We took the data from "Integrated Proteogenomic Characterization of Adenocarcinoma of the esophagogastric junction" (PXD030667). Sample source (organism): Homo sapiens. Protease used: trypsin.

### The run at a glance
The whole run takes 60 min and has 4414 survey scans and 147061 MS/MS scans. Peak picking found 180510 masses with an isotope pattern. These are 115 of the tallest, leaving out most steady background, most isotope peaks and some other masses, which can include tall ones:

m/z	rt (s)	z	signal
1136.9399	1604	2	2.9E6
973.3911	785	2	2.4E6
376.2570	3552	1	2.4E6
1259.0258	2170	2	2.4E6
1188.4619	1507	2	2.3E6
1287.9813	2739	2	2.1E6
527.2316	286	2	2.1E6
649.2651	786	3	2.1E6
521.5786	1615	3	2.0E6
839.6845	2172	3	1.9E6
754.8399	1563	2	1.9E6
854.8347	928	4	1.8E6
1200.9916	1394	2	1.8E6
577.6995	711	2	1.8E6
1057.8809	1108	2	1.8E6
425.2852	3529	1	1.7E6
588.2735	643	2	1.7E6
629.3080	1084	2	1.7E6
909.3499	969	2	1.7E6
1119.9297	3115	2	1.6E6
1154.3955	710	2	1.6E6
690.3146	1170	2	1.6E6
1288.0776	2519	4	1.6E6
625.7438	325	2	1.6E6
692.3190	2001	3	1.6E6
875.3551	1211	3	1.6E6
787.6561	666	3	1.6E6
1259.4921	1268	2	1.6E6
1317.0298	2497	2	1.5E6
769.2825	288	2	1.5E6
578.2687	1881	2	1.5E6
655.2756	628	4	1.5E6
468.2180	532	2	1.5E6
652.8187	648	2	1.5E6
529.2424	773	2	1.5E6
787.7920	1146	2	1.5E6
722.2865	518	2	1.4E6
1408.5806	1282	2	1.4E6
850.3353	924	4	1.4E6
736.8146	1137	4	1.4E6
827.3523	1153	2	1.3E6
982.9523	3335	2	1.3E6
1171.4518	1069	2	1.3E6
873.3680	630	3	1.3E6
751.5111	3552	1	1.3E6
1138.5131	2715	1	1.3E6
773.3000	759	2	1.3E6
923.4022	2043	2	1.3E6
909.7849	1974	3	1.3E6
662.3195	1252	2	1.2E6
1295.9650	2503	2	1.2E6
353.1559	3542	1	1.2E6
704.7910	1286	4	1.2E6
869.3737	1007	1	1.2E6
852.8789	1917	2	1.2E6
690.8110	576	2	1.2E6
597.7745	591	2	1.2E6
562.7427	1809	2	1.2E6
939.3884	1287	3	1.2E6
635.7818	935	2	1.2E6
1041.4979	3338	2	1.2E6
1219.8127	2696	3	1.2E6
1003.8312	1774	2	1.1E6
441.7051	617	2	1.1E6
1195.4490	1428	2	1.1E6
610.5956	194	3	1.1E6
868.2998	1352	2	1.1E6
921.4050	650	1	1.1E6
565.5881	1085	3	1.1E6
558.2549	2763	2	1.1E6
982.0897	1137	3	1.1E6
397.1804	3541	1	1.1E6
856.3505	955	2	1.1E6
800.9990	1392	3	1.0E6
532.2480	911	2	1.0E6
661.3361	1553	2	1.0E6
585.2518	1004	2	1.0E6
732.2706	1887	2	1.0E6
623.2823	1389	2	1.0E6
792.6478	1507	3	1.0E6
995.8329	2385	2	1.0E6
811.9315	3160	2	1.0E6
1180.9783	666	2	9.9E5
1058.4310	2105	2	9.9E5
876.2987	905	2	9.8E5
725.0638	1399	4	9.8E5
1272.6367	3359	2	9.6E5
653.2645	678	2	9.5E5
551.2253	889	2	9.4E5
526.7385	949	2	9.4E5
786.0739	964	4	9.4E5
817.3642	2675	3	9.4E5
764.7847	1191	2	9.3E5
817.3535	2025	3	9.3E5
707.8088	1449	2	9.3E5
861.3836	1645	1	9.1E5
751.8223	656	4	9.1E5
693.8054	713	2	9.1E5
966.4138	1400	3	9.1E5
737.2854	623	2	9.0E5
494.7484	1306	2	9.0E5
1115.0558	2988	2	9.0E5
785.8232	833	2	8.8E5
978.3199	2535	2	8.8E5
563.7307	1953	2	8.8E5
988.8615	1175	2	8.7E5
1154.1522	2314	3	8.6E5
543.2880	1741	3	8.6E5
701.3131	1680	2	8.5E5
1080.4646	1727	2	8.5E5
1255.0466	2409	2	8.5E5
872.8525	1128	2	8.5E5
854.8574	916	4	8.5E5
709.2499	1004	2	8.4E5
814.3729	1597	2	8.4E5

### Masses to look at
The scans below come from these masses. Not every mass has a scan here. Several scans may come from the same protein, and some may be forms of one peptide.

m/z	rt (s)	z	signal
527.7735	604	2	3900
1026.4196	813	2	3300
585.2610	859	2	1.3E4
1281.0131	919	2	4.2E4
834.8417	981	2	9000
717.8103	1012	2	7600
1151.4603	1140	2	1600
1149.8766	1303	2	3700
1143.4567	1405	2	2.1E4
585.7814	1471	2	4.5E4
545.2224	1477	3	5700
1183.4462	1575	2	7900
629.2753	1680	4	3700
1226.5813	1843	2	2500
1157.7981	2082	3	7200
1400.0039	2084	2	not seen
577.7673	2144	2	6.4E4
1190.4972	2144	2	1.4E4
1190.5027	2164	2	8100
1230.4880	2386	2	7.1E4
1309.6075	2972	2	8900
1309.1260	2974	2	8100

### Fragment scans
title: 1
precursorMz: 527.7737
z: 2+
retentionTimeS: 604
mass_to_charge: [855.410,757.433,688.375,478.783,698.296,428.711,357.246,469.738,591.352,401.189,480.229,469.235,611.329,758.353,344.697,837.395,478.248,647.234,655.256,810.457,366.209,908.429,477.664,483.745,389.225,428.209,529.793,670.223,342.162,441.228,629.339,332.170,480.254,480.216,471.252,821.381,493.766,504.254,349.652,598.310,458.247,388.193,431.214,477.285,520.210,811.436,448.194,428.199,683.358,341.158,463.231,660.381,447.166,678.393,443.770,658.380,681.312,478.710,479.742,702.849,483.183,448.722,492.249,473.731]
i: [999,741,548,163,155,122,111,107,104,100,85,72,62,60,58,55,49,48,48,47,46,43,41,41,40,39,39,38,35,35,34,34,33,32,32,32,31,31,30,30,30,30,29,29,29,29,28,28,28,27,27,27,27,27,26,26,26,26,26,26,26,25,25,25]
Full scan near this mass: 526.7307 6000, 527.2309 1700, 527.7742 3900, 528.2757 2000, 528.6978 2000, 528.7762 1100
First choice: AKPS[+79.9663]PHPIK (confidence 0.99)
Protein: MYND-type zinc finger-containing chromatin reader ZMYND8 (ZMYND8, Q9ULU4)
Peak assignments: internal PHP at 332.170, b(6)++ at 349.652, y(3) at 357.246, b(4)-H3PO4 at 366.209, y(7)++ at 428.209, b(4)-NH3 at 447.166, y(4)-NH3 at 477.285, precursor-H3PO4++ at 478.783, y(8)-NH3++ at 483.745, y(8)++ at 492.249, y(5) at 591.352, y(6)-H3PO4 at 660.381, b(6) at 698.296, y(7)-H3PO4 at 757.433, y(6) at 758.353, b(8)-H3PO4 at 810.457, y(7)-H2O at 837.395, y(7) at 855.410, b(8) at 908.429

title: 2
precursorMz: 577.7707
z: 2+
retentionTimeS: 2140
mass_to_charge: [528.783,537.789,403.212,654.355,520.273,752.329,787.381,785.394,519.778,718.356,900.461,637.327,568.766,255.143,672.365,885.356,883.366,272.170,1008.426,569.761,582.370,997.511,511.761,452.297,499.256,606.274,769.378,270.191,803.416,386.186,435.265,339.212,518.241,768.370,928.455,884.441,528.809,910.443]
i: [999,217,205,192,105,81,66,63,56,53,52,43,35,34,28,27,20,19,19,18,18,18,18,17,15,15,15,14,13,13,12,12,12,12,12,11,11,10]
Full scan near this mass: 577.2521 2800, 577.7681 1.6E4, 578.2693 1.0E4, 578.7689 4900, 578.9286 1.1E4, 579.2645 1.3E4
First choice: RIS[+79.9663]LSDMPR (confidence 0.98)
Protein: MYND-type zinc finger-containing chromatin reader ZMYND8 (ZMYND8, Q9ULU4)
Peak assignments: y(2)-NH3 at 255.143, b(2) at 270.191, y(2) at 272.170, b(3)-H3PO4 at 339.212, y(3)-NH3 at 386.186, y(3) at 403.212, b(4)-H3PO4 at 452.297, y(4) at 518.241, precursor-H3PO4++ at 528.783, precursor-H2O++ at 568.766, b(6)-H3PO4 at 654.355, y(6) at 718.356, b(6) at 752.329, b(7)-H3PO4 at 785.394, y(7)-H3PO4 at 787.381, b(7) at 883.366, y(7) at 885.356, y(8)-H3PO4 at 900.461

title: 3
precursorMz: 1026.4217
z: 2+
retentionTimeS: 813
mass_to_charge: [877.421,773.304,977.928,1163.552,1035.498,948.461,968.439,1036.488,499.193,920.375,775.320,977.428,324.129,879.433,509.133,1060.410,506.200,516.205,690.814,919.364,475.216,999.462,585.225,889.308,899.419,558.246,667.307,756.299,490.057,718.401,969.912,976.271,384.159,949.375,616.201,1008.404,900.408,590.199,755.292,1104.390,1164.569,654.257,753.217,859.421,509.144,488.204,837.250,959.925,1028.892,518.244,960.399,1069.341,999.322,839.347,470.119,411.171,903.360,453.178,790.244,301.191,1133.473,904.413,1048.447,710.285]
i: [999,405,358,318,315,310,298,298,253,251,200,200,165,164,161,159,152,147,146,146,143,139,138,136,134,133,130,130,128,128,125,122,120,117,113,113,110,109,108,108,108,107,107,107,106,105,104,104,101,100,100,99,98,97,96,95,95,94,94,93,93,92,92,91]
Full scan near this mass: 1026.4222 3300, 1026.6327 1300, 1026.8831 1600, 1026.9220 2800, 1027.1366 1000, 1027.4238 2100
First choice: S[+79.9663]SQGSSSSTQSAPSETASASK (confidence 0.30) or SS[+79.9663]QGSSSSTQSAPSETASASK (confidence 0.15) or SSQGS[+79.9663]SSSTQSAPSETASASK (confidence 0.10) or SSQGSSSS[+79.9663]TQSAPSETASASK (confidence 0.10) or another sequence or form (confidence 0.35)
Protein: MYND-type zinc finger-containing chromatin reader ZMYND8 (ZMYND8, Q9ULU4), if the peptide is right
Peak assignments (top candidate): b(5)-H2O at 509.144, b(6)-H3PO4 at 516.205, y(11)++ at 518.244, y(14)-H2O++ at 667.307, y(9)-H2O at 859.421, y(9) at 877.421, b(9) at 889.308, y(19)++ at 899.419, b(10)-H3PO4 at 919.364, y(10) at 948.461, precursor-H3PO4++ at 977.428, precursor-H3PO4++ iso1 at 977.928, b(10)-H2O at 999.322, y(11) at 1035.498, b(11) at 1104.390, y(12) at 1163.552

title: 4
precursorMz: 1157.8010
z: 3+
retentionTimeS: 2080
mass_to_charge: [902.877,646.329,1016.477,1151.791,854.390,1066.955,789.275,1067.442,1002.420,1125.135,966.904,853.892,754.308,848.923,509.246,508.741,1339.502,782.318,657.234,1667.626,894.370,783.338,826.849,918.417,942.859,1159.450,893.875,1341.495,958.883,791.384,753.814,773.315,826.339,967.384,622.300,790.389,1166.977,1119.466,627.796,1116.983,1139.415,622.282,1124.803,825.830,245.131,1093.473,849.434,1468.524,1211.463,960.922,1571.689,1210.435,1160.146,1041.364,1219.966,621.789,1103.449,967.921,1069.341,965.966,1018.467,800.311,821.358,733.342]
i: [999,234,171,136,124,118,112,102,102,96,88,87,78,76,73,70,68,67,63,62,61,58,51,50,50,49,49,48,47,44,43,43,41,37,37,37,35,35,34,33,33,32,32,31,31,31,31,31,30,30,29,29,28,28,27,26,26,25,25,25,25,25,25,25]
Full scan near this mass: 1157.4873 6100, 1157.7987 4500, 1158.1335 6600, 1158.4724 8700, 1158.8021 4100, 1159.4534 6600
First choice: LEEGVAS[+79.9663]DEEAEEAQPGSGPS[+79.9663]PEPEGSPPAHPQ (confidence 0.90)
Protein: Myosin-14 (MYH14, Q7Z406)
Peak assignments: y(10)++ at 508.741, y(10)++ iso1 at 509.246, y(12)++ at 621.789, y(6) at 646.329, y(15)-H3PO4++ at 733.342, y(14)++ at 753.814, y(15)-H2O++ at 773.315, y(15)++ at 782.318, b(8)-H3PO4 at 783.338, y(8) at 790.389, y(16)++ at 825.830, y(18)-H3PO4++ at 853.892, y(18)-H3PO4++ iso1 at 854.390, y(18)-H2O++ at 893.875, y(18)-NH3++ at 894.370, y(18)++ at 902.877, y(19)++ at 966.904, y(20)++ at 1002.420, y(10) at 1016.477, y(21)++ at 1066.955, precursor-H3PO4+++ at 1125.135, b(10) at 1139.415, precursor-H2O+++ at 1151.791, y(23)++ at 1166.977, b(11) at 1210.435, b(12) at 1339.502, b(13) at 1468.524, b(15) at 1667.626

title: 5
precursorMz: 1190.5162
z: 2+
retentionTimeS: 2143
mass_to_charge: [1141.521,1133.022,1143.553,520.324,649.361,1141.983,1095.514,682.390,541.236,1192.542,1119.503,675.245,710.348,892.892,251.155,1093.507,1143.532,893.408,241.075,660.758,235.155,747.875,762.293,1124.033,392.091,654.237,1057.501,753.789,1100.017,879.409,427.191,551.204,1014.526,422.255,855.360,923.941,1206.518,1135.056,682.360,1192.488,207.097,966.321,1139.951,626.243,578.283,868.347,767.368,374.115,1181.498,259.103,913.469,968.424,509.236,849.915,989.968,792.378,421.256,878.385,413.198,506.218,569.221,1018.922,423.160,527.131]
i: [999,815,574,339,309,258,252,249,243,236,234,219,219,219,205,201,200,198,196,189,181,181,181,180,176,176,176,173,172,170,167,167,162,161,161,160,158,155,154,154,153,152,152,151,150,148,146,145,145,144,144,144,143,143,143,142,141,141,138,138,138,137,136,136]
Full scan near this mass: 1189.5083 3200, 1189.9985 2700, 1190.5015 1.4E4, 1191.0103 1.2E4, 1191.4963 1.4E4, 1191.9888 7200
First choice: HSSQTS[+79.9663]EESAIETGSSSSTFIK (confidence 0.45) or HS[+79.9663]SQTSEESAIETGSSSSTFIK (confidence 0.20) or HSS[+79.9663]QTSEESAIETGSSSSTFIK (confidence 0.15) or HSSQTSEES[+79.9663]AIETGSSSSTFIK (confidence 0.10) or another sequence or form (confidence 0.10)
Protein: Platelet-derived growth factor receptor alpha (PDGFRA, P16234)
Peak assignments (top candidate): b(4)-NH3 at 423.160, b(5) at 541.236, b(12)-NH3++ at 675.245, y(6) at 682.390, b(14)-H2O++ at 753.789, b(8)-H3PO4 at 868.347, y(9) at 913.469, b(8) at 966.321, y(10) at 1014.526, precursor-H3PO4++ at 1141.521, y(11) at 1143.553, precursor-H2O++ at 1181.498

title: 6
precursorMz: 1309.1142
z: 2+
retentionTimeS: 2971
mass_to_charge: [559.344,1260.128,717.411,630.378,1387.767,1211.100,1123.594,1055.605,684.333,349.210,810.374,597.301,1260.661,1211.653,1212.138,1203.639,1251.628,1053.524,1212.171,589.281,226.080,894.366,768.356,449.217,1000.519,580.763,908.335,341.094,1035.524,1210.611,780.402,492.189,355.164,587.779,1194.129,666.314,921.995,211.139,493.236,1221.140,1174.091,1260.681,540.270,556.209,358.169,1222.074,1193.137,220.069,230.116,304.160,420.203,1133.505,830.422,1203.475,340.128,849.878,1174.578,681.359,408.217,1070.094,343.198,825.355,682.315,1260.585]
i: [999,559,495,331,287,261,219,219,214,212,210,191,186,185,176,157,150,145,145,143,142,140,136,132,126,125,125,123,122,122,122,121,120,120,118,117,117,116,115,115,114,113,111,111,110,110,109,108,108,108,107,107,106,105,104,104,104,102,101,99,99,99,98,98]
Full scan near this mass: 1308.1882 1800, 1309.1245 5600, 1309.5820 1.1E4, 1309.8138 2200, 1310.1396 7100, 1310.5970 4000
First choice: TGQAGSLSGS[+79.9663]PKPFS[+79.9663]PQLSAPITTK (confidence 0.40) or TGQAGSLS[+79.9663]GSPKPFS[+79.9663]PQLSAPITTK (confidence 0.20) or TGQAGSLS[+79.9663]GS[+79.9663]PKPFSPQLSAPITTK (confidence 0.10) or TGQAGS[+79.9663]LSGSPKPFS[+79.9663]PQLSAPITTK (confidence 0.05) or another sequence or form (confidence 0.25)
Protein: MYND-type zinc finger-containing chromatin reader ZMYND8 (ZMYND8, Q9ULU4), if the peptide is right
Peak assignments (top candidate): y(3) at 349.210, b(4) at 358.169, y(5) at 559.344, b(7)-H2O at 597.301, y(6) at 630.378, b(8)-H2O at 684.333, y(7) at 717.411, b(17)++ at 894.366, b(10)-H2O at 908.335, b(12)-H3PO4 at 1053.524, y(10) at 1055.605, b(12)-H2O at 1133.505, precursor-H3PO4++ at 1260.128

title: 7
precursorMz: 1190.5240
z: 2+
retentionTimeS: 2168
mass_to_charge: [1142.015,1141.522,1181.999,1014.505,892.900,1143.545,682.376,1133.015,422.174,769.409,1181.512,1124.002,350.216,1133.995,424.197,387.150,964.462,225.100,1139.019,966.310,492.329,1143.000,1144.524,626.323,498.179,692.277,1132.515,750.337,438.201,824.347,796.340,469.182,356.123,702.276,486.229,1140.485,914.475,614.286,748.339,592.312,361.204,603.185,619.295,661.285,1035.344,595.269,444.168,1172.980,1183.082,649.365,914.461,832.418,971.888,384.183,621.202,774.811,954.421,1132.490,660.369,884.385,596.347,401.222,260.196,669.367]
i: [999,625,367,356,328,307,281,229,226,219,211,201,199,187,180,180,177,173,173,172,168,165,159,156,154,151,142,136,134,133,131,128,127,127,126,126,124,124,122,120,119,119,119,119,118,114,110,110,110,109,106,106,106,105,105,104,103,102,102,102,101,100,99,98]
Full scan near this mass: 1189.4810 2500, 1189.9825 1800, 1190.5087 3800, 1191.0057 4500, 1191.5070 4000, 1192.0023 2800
First choice: HSS[+79.9663]QTSEESAIETGSSSSTFIK (confidence 0.60) or HS[+79.9663]SQTSEESAIETGSSSSTFIK (confidence 0.10) or HSSQT[+79.9663]SEESAIETGSSSSTFIK (confidence 0.10) or another sequence or form (confidence 0.20)
Protein: Platelet-derived growth factor receptor alpha (PDGFRA, P16234)
Peak assignments (top candidate): b(2) at 225.100, y(2) at 260.196, b(4)-H3PO4 at 422.174, b(5)-H2O at 603.185, b(5) at 621.202, y(6) at 682.376, y(7) at 769.409, b(8) at 966.310, y(10) at 1014.505, b(9)-H2O at 1035.344, precursor-H3PO4++ at 1141.522, precursor-H3PO4++ iso1 at 1142.015, y(11) at 1143.545, precursor-H2O++ at 1181.512, precursor-NH3++ at 1181.999

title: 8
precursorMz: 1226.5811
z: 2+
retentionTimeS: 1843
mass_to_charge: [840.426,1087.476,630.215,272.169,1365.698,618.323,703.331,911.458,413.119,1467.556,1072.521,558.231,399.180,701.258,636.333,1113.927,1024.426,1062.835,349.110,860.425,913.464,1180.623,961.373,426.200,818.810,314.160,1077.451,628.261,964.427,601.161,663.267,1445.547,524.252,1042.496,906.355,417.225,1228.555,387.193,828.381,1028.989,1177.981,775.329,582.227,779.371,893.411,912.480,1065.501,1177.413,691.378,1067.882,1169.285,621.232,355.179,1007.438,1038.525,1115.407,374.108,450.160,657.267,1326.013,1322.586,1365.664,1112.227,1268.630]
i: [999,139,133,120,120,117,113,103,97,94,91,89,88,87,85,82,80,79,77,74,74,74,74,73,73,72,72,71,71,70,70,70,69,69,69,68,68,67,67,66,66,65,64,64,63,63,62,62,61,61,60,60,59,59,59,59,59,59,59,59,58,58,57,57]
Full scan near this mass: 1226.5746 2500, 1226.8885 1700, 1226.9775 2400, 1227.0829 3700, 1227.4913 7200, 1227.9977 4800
First choice: LPS[+79.9663]PTSAPQQPASQAAPPTQGQGR (confidence 0.70) or LPSPTS[+79.9663]APQQPASQAAPPTQGQGR (confidence 0.15) or LPSPT[+79.9663]SAPQQPASQAAPPTQGQGR (confidence 0.05)
Protein: Synapsin-1 (SYN1, P17600)
Peak assignments (top candidate): y(4) at 417.225, b(5)-H2O at 558.231, b(7)-H3PO4 at 636.333, b(6) at 663.267, y(8) at 840.426, y(9) at 911.458, y(21)-H2O++ at 1028.989, y(22)-H3PO4++ at 1072.521, b(10) at 1087.476, y(13) at 1268.630, y(14) at 1365.698

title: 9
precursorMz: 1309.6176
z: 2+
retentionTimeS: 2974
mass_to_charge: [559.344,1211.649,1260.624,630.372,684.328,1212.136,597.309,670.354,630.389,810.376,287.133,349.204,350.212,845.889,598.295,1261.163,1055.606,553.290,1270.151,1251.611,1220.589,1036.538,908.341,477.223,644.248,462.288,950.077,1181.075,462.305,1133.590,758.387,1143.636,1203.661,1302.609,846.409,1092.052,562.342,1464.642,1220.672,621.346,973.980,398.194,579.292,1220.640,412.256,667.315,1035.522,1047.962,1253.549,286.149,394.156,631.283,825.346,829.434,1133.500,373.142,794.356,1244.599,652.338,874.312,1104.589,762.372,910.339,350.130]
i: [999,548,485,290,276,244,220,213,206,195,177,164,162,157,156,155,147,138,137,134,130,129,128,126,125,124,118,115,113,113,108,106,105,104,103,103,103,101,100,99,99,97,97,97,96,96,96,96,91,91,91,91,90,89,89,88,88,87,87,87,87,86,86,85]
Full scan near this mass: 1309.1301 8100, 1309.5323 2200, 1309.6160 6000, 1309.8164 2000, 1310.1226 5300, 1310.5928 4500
First choice: TGQAGSLS[+79.9663]GS[+79.9663]PKPFSPQLSAPITTK isolated at M+1 (confidence 0.40) or TGQAGSLSGS[+79.9663]PKPFS[+79.9663]PQLSAPITTK isolated at M+1 (confidence 0.20) or TGQAGSLS[+79.9663]GSPKPFS[+79.9663]PQLSAPITTK isolated at M+1 (confidence 0.15) or TGQAGS[+79.9663]LSGS[+79.9663]PKPFSPQLSAPITTK isolated at M+1 (confidence 0.10) or another sequence or form (confidence 0.15)
Protein: MYND-type zinc finger-containing chromatin reader ZMYND8 (ZMYND8, Q9ULU4), if the peptide is right
Peak assignments (top candidate): b(3) at 287.133, y(3) at 349.204, y(4) at 462.288, y(5) at 559.344, b(7)-H2O at 597.309, b(7)-NH3 at 598.295, y(6) at 630.389, internal PFSPQL at 670.354, b(8)-H3PO4 at 684.328, b(10)-H3PO4 at 908.341, y(10) at 1055.606, b(12)-H3PO4 at 1133.500, y(23)-H3PO4++ at 1181.075, b(15)-H3PO4 at 1464.642

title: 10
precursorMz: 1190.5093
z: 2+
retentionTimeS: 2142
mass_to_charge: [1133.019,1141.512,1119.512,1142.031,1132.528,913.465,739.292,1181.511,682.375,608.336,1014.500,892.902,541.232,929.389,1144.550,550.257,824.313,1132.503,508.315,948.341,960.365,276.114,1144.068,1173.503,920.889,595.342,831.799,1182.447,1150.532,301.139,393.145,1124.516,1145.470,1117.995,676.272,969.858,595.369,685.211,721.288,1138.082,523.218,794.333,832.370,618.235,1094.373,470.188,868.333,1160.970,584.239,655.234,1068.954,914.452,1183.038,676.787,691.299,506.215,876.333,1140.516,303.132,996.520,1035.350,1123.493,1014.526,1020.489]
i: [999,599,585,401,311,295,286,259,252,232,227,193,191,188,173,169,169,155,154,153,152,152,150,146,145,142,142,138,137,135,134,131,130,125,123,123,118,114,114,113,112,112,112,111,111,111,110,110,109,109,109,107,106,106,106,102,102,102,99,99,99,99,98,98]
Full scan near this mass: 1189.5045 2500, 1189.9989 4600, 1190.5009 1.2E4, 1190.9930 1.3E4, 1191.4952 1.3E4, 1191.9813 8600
First choice: HSSQTS[+79.9663]EESAIETGSSSSTFIK (confidence 0.45) or HSSQTSEES[+79.9663]AIETGSSSSTFIK (confidence 0.25) or HS[+79.9663]SQTSEESAIETGSSSSTFIK (confidence 0.10) or HSS[+79.9663]QTSEESAIETGSSSSTFIK (confidence 0.05) or another sequence or form (confidence 0.15)
Protein: Platelet-derived growth factor receptor alpha (PDGFRA, P16234)
Peak assignments (top candidate): y(4) at 508.315, b(5)-H2O at 523.218, b(5) at 541.232, y(5) at 595.342, y(6) at 682.375, b(7)-H3PO4 at 739.292, b(8)-H3PO4 at 868.333, y(9) at 913.465, y(10) at 1014.500, b(9)-H2O at 1035.350, precursor-H3PO4++ at 1141.512, precursor-H2O++ at 1181.511

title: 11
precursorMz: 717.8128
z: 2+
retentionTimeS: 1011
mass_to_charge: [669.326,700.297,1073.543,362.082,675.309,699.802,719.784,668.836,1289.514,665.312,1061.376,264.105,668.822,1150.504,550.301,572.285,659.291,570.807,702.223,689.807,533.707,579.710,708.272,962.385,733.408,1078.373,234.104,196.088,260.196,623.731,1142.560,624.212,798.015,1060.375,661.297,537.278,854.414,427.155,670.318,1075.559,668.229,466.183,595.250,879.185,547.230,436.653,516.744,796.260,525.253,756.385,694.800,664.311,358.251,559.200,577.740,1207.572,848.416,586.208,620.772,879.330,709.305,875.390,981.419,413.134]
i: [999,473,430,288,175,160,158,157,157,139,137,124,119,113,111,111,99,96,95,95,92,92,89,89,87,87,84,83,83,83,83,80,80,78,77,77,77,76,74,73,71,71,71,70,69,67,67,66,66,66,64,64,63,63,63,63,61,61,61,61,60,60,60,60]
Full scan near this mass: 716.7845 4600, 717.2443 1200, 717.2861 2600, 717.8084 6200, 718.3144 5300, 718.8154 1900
First choice: GHS[+79.9663]PQDTSTSPIK (confidence 0.65) or another sequence or form (confidence 0.35)
Protein: MYND-type zinc finger-containing chromatin reader ZMYND8 (ZMYND8, Q9ULU4), if the peptide is right
Peak assignments: y(2) at 260.196, b(3)-H3PO4 at 264.105, b(3) at 362.082, b(8)-H2O++ at 436.653, y(10)++ at 537.278, b(11)-NH3++ at 579.710, y(11)++ at 620.772, precursor-H3PO4++ at 668.822, b(6) at 702.223, precursor-NH3++ at 709.305, y(7) at 733.408, b(10)-H2O at 1060.375, y(10) at 1073.543, b(10) at 1078.373, y(11)-H3PO4 at 1142.560

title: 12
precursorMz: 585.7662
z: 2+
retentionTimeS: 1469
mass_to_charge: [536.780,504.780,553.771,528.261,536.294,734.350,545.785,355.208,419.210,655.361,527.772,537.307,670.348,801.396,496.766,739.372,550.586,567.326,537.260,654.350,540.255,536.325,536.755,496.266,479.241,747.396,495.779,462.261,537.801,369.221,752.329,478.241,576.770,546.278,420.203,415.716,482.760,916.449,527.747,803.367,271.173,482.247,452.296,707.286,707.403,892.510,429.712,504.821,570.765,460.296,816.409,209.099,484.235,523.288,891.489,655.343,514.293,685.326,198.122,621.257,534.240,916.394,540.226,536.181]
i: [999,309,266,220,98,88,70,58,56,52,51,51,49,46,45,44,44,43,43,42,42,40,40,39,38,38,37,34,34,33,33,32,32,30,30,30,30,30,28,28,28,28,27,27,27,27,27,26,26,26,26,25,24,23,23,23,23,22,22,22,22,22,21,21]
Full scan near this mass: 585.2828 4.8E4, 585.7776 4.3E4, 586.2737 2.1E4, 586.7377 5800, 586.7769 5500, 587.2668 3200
Against scan 2, this peptide measures about 15.99 Da heavier. The peaks in common include that scan's b(6). Shifted by that mass: that scan's y(3) to 419.210, y(4) to 534.240, y(6) to 734.350.
First choice: RIS[+79.9663]LSDM[+15.9949]PR (confidence 0.98)
Protein: MYND-type zinc finger-containing chromatin reader ZMYND8 (ZMYND8, Q9ULU4)
Peak assignments: y(3)-CH4SO at 355.208, y(3) at 419.210, b(4)-H3PO4 at 452.296, y(4) at 534.240, precursor-H3PO4++ at 536.780, precursor-CH4SO++ at 553.771, precursor-H2O++ at 576.770, y(5) at 621.257, b(6)-H3PO4 at 654.350, y(6)-CH4SO at 670.348, y(6) at 734.350, b(6) at 752.329, b(7)-H3PO4 at 801.396, y(7)-H3PO4 at 803.367, y(8)-H3PO4 at 916.449

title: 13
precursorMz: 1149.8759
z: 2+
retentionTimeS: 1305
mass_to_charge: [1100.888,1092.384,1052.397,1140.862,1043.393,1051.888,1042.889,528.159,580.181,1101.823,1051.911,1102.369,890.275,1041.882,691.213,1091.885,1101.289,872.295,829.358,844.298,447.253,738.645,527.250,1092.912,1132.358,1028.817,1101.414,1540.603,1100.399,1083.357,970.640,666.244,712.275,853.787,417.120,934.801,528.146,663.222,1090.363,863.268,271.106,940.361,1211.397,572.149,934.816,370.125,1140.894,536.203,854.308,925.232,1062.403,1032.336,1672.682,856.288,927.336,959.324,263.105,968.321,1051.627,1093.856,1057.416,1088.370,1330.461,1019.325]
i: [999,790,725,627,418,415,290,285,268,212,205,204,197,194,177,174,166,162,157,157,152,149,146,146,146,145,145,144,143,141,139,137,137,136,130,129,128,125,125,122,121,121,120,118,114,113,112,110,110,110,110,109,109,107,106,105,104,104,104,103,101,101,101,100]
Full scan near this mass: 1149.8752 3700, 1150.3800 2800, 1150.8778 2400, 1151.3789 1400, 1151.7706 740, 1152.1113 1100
First choice: EGEDDYYTDGEES[+79.9663]S[+79.9663]DDGKK (confidence 0.90)
Protein: Cilia- and flagella-associated protein 97 (CFAP97, Q9P2B7)
Peak assignments: y(4) at 447.253, b(5)-H2O at 528.159, b(6)-H2O at 691.213, a(7) at 844.298, b(7) at 872.295, y(8)-H3PO4 at 927.336, y(15)++ at 934.816, b(9) at 1088.370, precursor-H3PO4++ at 1100.888, precursor-H2O++ at 1140.862, y(10) at 1211.397

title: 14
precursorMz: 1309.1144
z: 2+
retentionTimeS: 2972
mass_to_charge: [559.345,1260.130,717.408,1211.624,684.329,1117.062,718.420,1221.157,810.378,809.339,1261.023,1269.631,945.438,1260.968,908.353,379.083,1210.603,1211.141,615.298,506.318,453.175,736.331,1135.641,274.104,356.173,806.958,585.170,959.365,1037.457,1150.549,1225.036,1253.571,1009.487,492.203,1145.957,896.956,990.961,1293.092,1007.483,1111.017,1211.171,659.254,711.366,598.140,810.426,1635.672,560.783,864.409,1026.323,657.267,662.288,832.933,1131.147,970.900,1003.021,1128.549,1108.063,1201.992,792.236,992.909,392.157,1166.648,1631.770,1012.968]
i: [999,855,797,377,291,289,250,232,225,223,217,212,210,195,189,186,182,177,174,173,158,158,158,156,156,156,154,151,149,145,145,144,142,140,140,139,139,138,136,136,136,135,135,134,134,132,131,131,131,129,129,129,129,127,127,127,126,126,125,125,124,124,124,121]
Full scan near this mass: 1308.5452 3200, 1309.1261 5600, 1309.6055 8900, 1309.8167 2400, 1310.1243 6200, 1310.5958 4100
First choice: T[+79.9663]GQAGSLSGS[+79.9663]PKPFSPQLSAPITTK (confidence 0.15) or TGQAGSLSGS[+79.9663]PKPFS[+79.9663]PQLSAPITTK (confidence 0.10) or TGQAGSLS[+79.9663]GS[+79.9663]PKPFSPQLSAPITTK (confidence 0.10) or T[+79.9663]GQAGSLSGSPKPFS[+79.9663]PQLSAPITTK (confidence 0.10) or another sequence or form (confidence 0.55)
Protein: MYND-type zinc finger-containing chromatin reader ZMYND8 (ZMYND8, Q9ULU4), if the peptide is right
Peak assignments (top candidate): y(5) at 559.345, b(8)-H3PO4 at 684.329, y(7) at 717.408, b(10)-H3PO4 at 908.353, b(19)-H3PO4++ at 945.438, y(22)-H2O++ at 1117.062, precursor-H3PO4++ at 1260.130

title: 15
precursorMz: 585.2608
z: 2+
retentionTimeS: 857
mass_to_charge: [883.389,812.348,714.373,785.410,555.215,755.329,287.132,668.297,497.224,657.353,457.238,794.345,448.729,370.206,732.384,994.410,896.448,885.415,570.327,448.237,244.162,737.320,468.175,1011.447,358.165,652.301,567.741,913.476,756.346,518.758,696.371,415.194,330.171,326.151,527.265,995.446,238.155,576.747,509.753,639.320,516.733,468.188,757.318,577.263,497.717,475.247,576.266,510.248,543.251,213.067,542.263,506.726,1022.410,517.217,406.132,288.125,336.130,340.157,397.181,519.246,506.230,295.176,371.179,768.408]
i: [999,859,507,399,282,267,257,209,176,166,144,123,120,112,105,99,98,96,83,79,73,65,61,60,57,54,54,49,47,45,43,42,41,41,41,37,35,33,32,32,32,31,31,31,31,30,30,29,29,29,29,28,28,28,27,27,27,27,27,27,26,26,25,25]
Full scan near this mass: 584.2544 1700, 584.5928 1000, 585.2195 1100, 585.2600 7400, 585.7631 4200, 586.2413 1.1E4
First choice: TGQAGSLSGS[+79.9663]PK (confidence 0.95)
Protein: MYND-type zinc finger-containing chromatin reader ZMYND8 (ZMYND8, Q9ULU4)
Peak assignments: y(2) at 244.162, b(3) at 287.132, b(4)-H2O at 340.157, y(4)-H3PO4 at 370.206, b(5)-H2O at 397.181, b(5) at 415.194, y(5)-H3PO4 at 457.238, y(4) at 468.188, y(10)-H2O++ at 497.224, y(10)-NH3++ at 497.717, y(10)++ at 506.230, y(5) at 555.215, y(6)-H3PO4 at 570.327, precursor-H2O++ at 576.266, precursor-NH3++ at 576.747, y(7)-H3PO4 at 657.353, y(6) at 668.297, y(8)-H3PO4 at 714.373, y(7)-H2O at 737.320, y(7) at 755.329, y(9)-H3PO4 at 785.410, y(8)-H2O at 794.345, y(8) at 812.348, y(9) at 883.389, y(10)-H3PO4 at 913.476, y(10)-NH3 at 994.410, y(10) at 1011.447

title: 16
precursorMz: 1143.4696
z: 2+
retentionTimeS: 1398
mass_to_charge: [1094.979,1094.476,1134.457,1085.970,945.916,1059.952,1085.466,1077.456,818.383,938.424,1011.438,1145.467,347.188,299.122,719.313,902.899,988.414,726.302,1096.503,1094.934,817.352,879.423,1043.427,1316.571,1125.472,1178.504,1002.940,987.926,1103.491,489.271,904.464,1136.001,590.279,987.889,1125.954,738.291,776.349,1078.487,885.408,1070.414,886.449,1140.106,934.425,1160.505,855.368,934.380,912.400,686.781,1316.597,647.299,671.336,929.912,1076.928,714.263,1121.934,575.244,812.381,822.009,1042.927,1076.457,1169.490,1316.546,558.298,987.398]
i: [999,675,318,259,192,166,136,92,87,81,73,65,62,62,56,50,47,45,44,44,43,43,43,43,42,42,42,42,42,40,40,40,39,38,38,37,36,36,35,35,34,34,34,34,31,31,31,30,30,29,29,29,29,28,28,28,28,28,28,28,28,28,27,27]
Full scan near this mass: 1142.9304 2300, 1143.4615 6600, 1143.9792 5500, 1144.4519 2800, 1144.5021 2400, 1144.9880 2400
First choice: S[+79.9663]PMSTNSSVHTGSDVEQDAEK (confidence 0.99)
Protein: MYND-type zinc finger-containing chromatin reader ZMYND8 (ZMYND8, Q9ULU4)
Peak assignments: y(3) at 347.188, y(5) at 590.279, y(6) at 719.313, y(7) at 818.383, y(18)++ at 945.916, y(19)-NH3++ at 1002.940, y(19)++ at 1011.438, y(20)++ at 1059.952, b(20)++ at 1070.414, y(10) at 1077.456, precursor-H3PO4++ at 1094.476, precursor-H3PO4++ iso1 at 1094.979, precursor-H2O++ at 1134.457, y(11)-H2O at 1160.505, y(11) at 1178.504

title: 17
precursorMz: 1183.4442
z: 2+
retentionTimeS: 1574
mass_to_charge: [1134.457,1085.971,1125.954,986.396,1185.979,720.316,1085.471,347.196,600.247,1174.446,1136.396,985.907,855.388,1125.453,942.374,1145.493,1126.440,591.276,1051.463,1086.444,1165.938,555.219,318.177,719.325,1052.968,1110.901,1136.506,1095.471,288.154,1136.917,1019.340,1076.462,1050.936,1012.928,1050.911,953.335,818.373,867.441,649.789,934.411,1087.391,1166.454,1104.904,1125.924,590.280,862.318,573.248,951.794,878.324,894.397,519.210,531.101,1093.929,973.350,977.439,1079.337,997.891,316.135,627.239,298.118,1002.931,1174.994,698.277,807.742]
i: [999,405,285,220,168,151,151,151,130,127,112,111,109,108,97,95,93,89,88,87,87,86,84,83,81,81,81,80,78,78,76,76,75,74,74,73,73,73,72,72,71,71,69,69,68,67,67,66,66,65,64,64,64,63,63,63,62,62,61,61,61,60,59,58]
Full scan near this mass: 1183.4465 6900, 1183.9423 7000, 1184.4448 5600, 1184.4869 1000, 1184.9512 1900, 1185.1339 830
First choice: S[+79.9663]PMSTNSSVHTGS[+79.9663]DVEQDAEK (confidence 0.35) or S[+79.9663]PMSTNSSVHT[+79.9663]GSDVEQDAEK (confidence 0.30) or S[+79.9663]PMSTNSS[+79.9663]VHTGSDVEQDAEK (confidence 0.10) or another sequence or form (confidence 0.25)
Protein: MYND-type zinc finger-containing chromatin reader ZMYND8 (ZMYND8, Q9ULU4), if the peptide is right
Peak assignments (top candidate): b(3)-H3PO4 at 298.118, internal PMS at 316.135, y(3) at 347.196, y(5)-NH3 at 573.248, y(5) at 590.280, b(6)-H3PO4 at 600.247, y(12)++ at 698.277, y(6) at 719.325, y(17)++ at 942.374, b(9)-H2O at 953.335, y(18)++ at 985.907, precursor-H3PO4++ at 1134.457, precursor-H2O++ at 1174.446

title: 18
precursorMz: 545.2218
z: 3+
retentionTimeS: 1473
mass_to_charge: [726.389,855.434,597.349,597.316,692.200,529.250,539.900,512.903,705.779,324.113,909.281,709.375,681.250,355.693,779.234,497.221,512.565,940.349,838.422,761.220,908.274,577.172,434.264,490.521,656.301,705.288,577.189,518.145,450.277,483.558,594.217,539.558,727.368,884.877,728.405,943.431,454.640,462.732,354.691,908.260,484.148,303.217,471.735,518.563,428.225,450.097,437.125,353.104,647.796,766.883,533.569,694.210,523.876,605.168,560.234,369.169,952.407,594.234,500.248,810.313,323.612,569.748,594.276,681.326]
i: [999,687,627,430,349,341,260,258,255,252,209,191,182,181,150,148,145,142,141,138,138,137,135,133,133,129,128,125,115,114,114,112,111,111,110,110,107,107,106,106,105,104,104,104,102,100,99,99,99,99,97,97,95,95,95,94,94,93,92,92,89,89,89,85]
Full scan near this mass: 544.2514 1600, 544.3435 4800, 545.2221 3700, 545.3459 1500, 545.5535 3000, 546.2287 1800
First choice: unassigned

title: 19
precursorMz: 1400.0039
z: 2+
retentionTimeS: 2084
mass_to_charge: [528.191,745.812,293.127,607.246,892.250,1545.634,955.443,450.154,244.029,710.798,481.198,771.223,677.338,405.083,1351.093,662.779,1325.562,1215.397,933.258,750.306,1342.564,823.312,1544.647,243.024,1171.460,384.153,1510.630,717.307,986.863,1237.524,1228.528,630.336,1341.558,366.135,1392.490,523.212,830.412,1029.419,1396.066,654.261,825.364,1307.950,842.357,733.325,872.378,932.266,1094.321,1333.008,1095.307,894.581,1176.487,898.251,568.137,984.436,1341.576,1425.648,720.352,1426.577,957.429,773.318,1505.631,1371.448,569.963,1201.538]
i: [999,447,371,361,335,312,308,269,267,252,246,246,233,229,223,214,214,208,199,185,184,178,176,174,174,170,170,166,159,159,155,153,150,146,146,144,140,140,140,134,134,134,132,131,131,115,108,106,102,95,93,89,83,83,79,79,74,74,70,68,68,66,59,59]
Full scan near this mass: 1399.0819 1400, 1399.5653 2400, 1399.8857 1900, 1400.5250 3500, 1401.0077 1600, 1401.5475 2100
First choice: no confident match

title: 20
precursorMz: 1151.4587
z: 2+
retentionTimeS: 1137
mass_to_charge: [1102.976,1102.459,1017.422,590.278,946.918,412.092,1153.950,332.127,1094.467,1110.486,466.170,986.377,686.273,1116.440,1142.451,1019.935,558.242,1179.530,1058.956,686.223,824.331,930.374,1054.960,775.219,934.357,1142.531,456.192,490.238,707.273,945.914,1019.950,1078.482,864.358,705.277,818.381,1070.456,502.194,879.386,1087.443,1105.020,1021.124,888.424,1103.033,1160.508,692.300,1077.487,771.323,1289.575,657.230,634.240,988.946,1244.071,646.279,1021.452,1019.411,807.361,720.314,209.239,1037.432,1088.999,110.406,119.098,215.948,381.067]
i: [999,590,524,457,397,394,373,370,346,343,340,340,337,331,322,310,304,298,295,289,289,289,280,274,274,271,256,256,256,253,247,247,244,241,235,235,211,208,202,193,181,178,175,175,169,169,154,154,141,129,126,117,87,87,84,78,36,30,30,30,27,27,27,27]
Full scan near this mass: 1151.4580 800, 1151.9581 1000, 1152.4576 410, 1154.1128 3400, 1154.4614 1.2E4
First choice: SPM[+15.9949]STNSSVHT[+79.9663]GSDVEQDAEK (confidence 0.70) or S[+79.9663]PM[+15.9949]STNSSVHTGSDVEQDAEK (confidence 0.10) or SPM[+15.9949]STNSSVHTGS[+79.9663]DVEQDAEK (confidence 0.05) or another sequence or form (confidence 0.15)
Protein: MYND-type zinc finger-containing chromatin reader ZMYND8 (ZMYND8, Q9ULU4)
Peak assignments (top candidate): b(3) at 332.127, b(5)-H2O at 502.194, y(5) at 590.278, b(6) at 634.240, y(7) at 818.381, y(20)-H3PO4++ at 1058.956, y(10) at 1077.487, precursor-H3PO4++ at 1102.459, precursor-H2O++ at 1142.451, y(11)-H3PO4 at 1160.508

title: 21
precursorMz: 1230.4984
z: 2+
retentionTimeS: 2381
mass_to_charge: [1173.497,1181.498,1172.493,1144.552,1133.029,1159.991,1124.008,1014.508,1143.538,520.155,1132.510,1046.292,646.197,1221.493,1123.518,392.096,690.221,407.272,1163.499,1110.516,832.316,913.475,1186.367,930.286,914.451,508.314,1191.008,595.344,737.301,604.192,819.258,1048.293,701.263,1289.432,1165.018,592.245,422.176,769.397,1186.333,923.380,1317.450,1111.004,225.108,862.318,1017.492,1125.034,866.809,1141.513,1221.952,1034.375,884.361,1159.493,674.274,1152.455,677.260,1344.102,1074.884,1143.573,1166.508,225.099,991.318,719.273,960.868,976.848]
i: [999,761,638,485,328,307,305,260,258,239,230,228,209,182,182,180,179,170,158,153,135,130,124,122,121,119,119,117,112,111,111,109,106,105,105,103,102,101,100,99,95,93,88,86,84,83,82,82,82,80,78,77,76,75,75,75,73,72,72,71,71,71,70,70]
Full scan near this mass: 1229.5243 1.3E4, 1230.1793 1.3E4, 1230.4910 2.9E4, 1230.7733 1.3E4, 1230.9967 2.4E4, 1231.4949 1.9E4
First choice: HSS[+79.9663]QTS[+79.9663]EESAIETGSSSSTFIK (confidence 0.70) or HS[+79.9663]SQTS[+79.9663]EESAIETGSSSSTFIK (confidence 0.10) or HSS[+79.9663]QT[+79.9663]SEESAIETGSSSSTFIK (confidence 0.10)
Protein: Platelet-derived growth factor receptor alpha (PDGFRA, P16234)
Peak assignments (top candidate): b(2) at 225.099, b(3) at 392.096, y(3) at 407.272, b(4)-H3PO4 at 422.176, y(4) at 508.314, b(4) at 520.155, y(5) at 595.344, b(6)-H3PO4 at 690.221, y(7) at 769.397, b(7)-H3PO4 at 819.258, y(9) at 913.475, b(18)++ at 976.848, y(10) at 1014.508, b(8) at 1046.292, y(11) at 1143.538, precursor-H3PO4++ at 1181.498, b(10)-H2O at 1186.333, precursor-H2O++ at 1221.493, b(11) at 1317.450

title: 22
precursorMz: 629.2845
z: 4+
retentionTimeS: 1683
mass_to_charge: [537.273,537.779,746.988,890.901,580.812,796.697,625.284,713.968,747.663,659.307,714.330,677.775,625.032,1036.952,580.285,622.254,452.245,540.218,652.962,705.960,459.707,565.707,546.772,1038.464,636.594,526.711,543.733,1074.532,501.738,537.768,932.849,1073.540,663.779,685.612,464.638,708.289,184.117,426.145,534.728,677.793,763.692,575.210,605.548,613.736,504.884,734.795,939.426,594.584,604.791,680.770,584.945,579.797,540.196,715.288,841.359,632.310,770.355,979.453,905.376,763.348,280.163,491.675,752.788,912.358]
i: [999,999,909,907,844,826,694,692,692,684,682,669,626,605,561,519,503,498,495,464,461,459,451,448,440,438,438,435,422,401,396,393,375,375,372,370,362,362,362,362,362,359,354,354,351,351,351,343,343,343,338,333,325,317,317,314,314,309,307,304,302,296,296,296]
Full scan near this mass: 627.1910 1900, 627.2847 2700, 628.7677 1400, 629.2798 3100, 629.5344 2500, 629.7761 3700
First choice: no peptide assigned

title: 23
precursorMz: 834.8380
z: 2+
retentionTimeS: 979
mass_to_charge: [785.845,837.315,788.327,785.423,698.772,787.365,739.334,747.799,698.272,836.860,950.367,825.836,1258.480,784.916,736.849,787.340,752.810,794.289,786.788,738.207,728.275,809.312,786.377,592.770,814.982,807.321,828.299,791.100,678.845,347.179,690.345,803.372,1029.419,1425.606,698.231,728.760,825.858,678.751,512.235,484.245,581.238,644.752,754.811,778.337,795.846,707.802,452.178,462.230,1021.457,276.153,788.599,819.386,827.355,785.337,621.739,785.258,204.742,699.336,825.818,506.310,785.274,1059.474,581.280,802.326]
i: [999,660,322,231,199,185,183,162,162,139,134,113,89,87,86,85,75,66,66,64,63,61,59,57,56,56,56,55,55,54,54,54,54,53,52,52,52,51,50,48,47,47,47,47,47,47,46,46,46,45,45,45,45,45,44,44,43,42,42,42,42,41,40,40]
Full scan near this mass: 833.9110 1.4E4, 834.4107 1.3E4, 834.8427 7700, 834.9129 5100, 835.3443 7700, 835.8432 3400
First choice: SSVHTGS[+79.9663]DVEQDAEK (confidence 0.35) or SSVHT[+79.9663]GSDVEQDAEK (confidence 0.05) or another sequence or form (confidence 0.60)
Protein: MYND-type zinc finger-containing chromatin reader ZMYND8 (ZMYND8, Q9ULU4), if the peptide is right
Peak assignments (top candidate): y(2) at 276.153, y(12)++ at 698.272, y(12)++ iso1 at 698.772, y(13)++ at 747.799, precursor-H3PO4++ at 785.845, precursor-H2O++ at 825.836, b(9) at 950.367, y(10)-H3PO4 at 1059.474, y(11) at 1258.480

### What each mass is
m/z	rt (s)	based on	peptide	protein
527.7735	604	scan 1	AKPS[+79.9663]PHPIK	ZMYND8
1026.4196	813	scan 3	S[+79.9663]SQGSSSSTQSAPSETASASK (only a guess)	ZMYND8, if the peptide is right
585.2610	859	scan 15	TGQAGSLSGS[+79.9663]PK	ZMYND8
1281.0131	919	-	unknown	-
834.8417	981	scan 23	SSVHTGS[+79.9663]DVEQDAEK (only a guess)	ZMYND8, if the peptide is right
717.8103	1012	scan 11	GHS[+79.9663]PQDTSTSPIK (uncertain)	ZMYND8, if the peptide is right
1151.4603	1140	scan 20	SPM[+15.9949]STNSSVHT[+79.9663]GSDVEQDAEK (site uncertain)	ZMYND8
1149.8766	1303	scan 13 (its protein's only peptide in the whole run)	EGEDDYYTDGEES[+79.9663]S[+79.9663]DDGKK	CFAP97 (rests on one peptide)
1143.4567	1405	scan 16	S[+79.9663]PMSTNSSVHTGSDVEQDAEK	ZMYND8
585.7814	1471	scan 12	RIS[+79.9663]LSDM[+15.9949]PR	ZMYND8
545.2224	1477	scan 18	unknown	-
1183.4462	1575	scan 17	S[+79.9663]PMSTNSSVHTGS[+79.9663]DVEQDAEK (only a guess)	ZMYND8, if the peptide is right
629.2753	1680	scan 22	unknown	-
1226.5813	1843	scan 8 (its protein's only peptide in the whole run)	LPS[+79.9663]PTSAPQQPASQAAPPTQGQGR (site uncertain)	SYN1 (rests on one peptide)
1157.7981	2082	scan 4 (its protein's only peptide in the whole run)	LEEGVAS[+79.9663]DEEAEEAQPGSGPS[+79.9663]PEPEGSPPAHPQ	MYH14 (rests on one peptide)
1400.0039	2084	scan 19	unknown	-
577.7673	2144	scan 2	RIS[+79.9663]LSDMPR	ZMYND8
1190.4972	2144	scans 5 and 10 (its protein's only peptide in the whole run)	HSSQTS[+79.9663]EESAIETGSSSSTFIK (site uncertain)	PDGFRA (rests on one peptide)
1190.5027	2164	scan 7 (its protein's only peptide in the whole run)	HSS[+79.9663]QTSEESAIETGSSSSTFIK (site uncertain)	PDGFRA (rests on one peptide)
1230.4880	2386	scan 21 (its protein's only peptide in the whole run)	HSS[+79.9663]QTS[+79.9663]EESAIETGSSSSTFIK (site uncertain)	PDGFRA (rests on one peptide)
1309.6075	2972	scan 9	TGQAGSLS[+79.9663]GS[+79.9663]PKPFSPQLSAPITTK isolated at M+1 (only a guess)	ZMYND8, if the peptide is right
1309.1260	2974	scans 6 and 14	TGQAGSLSGS[+79.9663]PKPFS[+79.9663]PQLSAPITTK (only a guess)	ZMYND8, if the peptide is right

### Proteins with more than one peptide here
- Scans 1, 2, 12, 15, 16 and 20: 4 peptides of MYND-type zinc finger-containing chromatin reader ZMYND8 (ZMYND8, Q9ULU4). These scans cover residues 423-452, 481-492 and 679-687 of its 1186 residues. Scans 3, 6, 9, 11, 14, 17 and 23 may belong here too.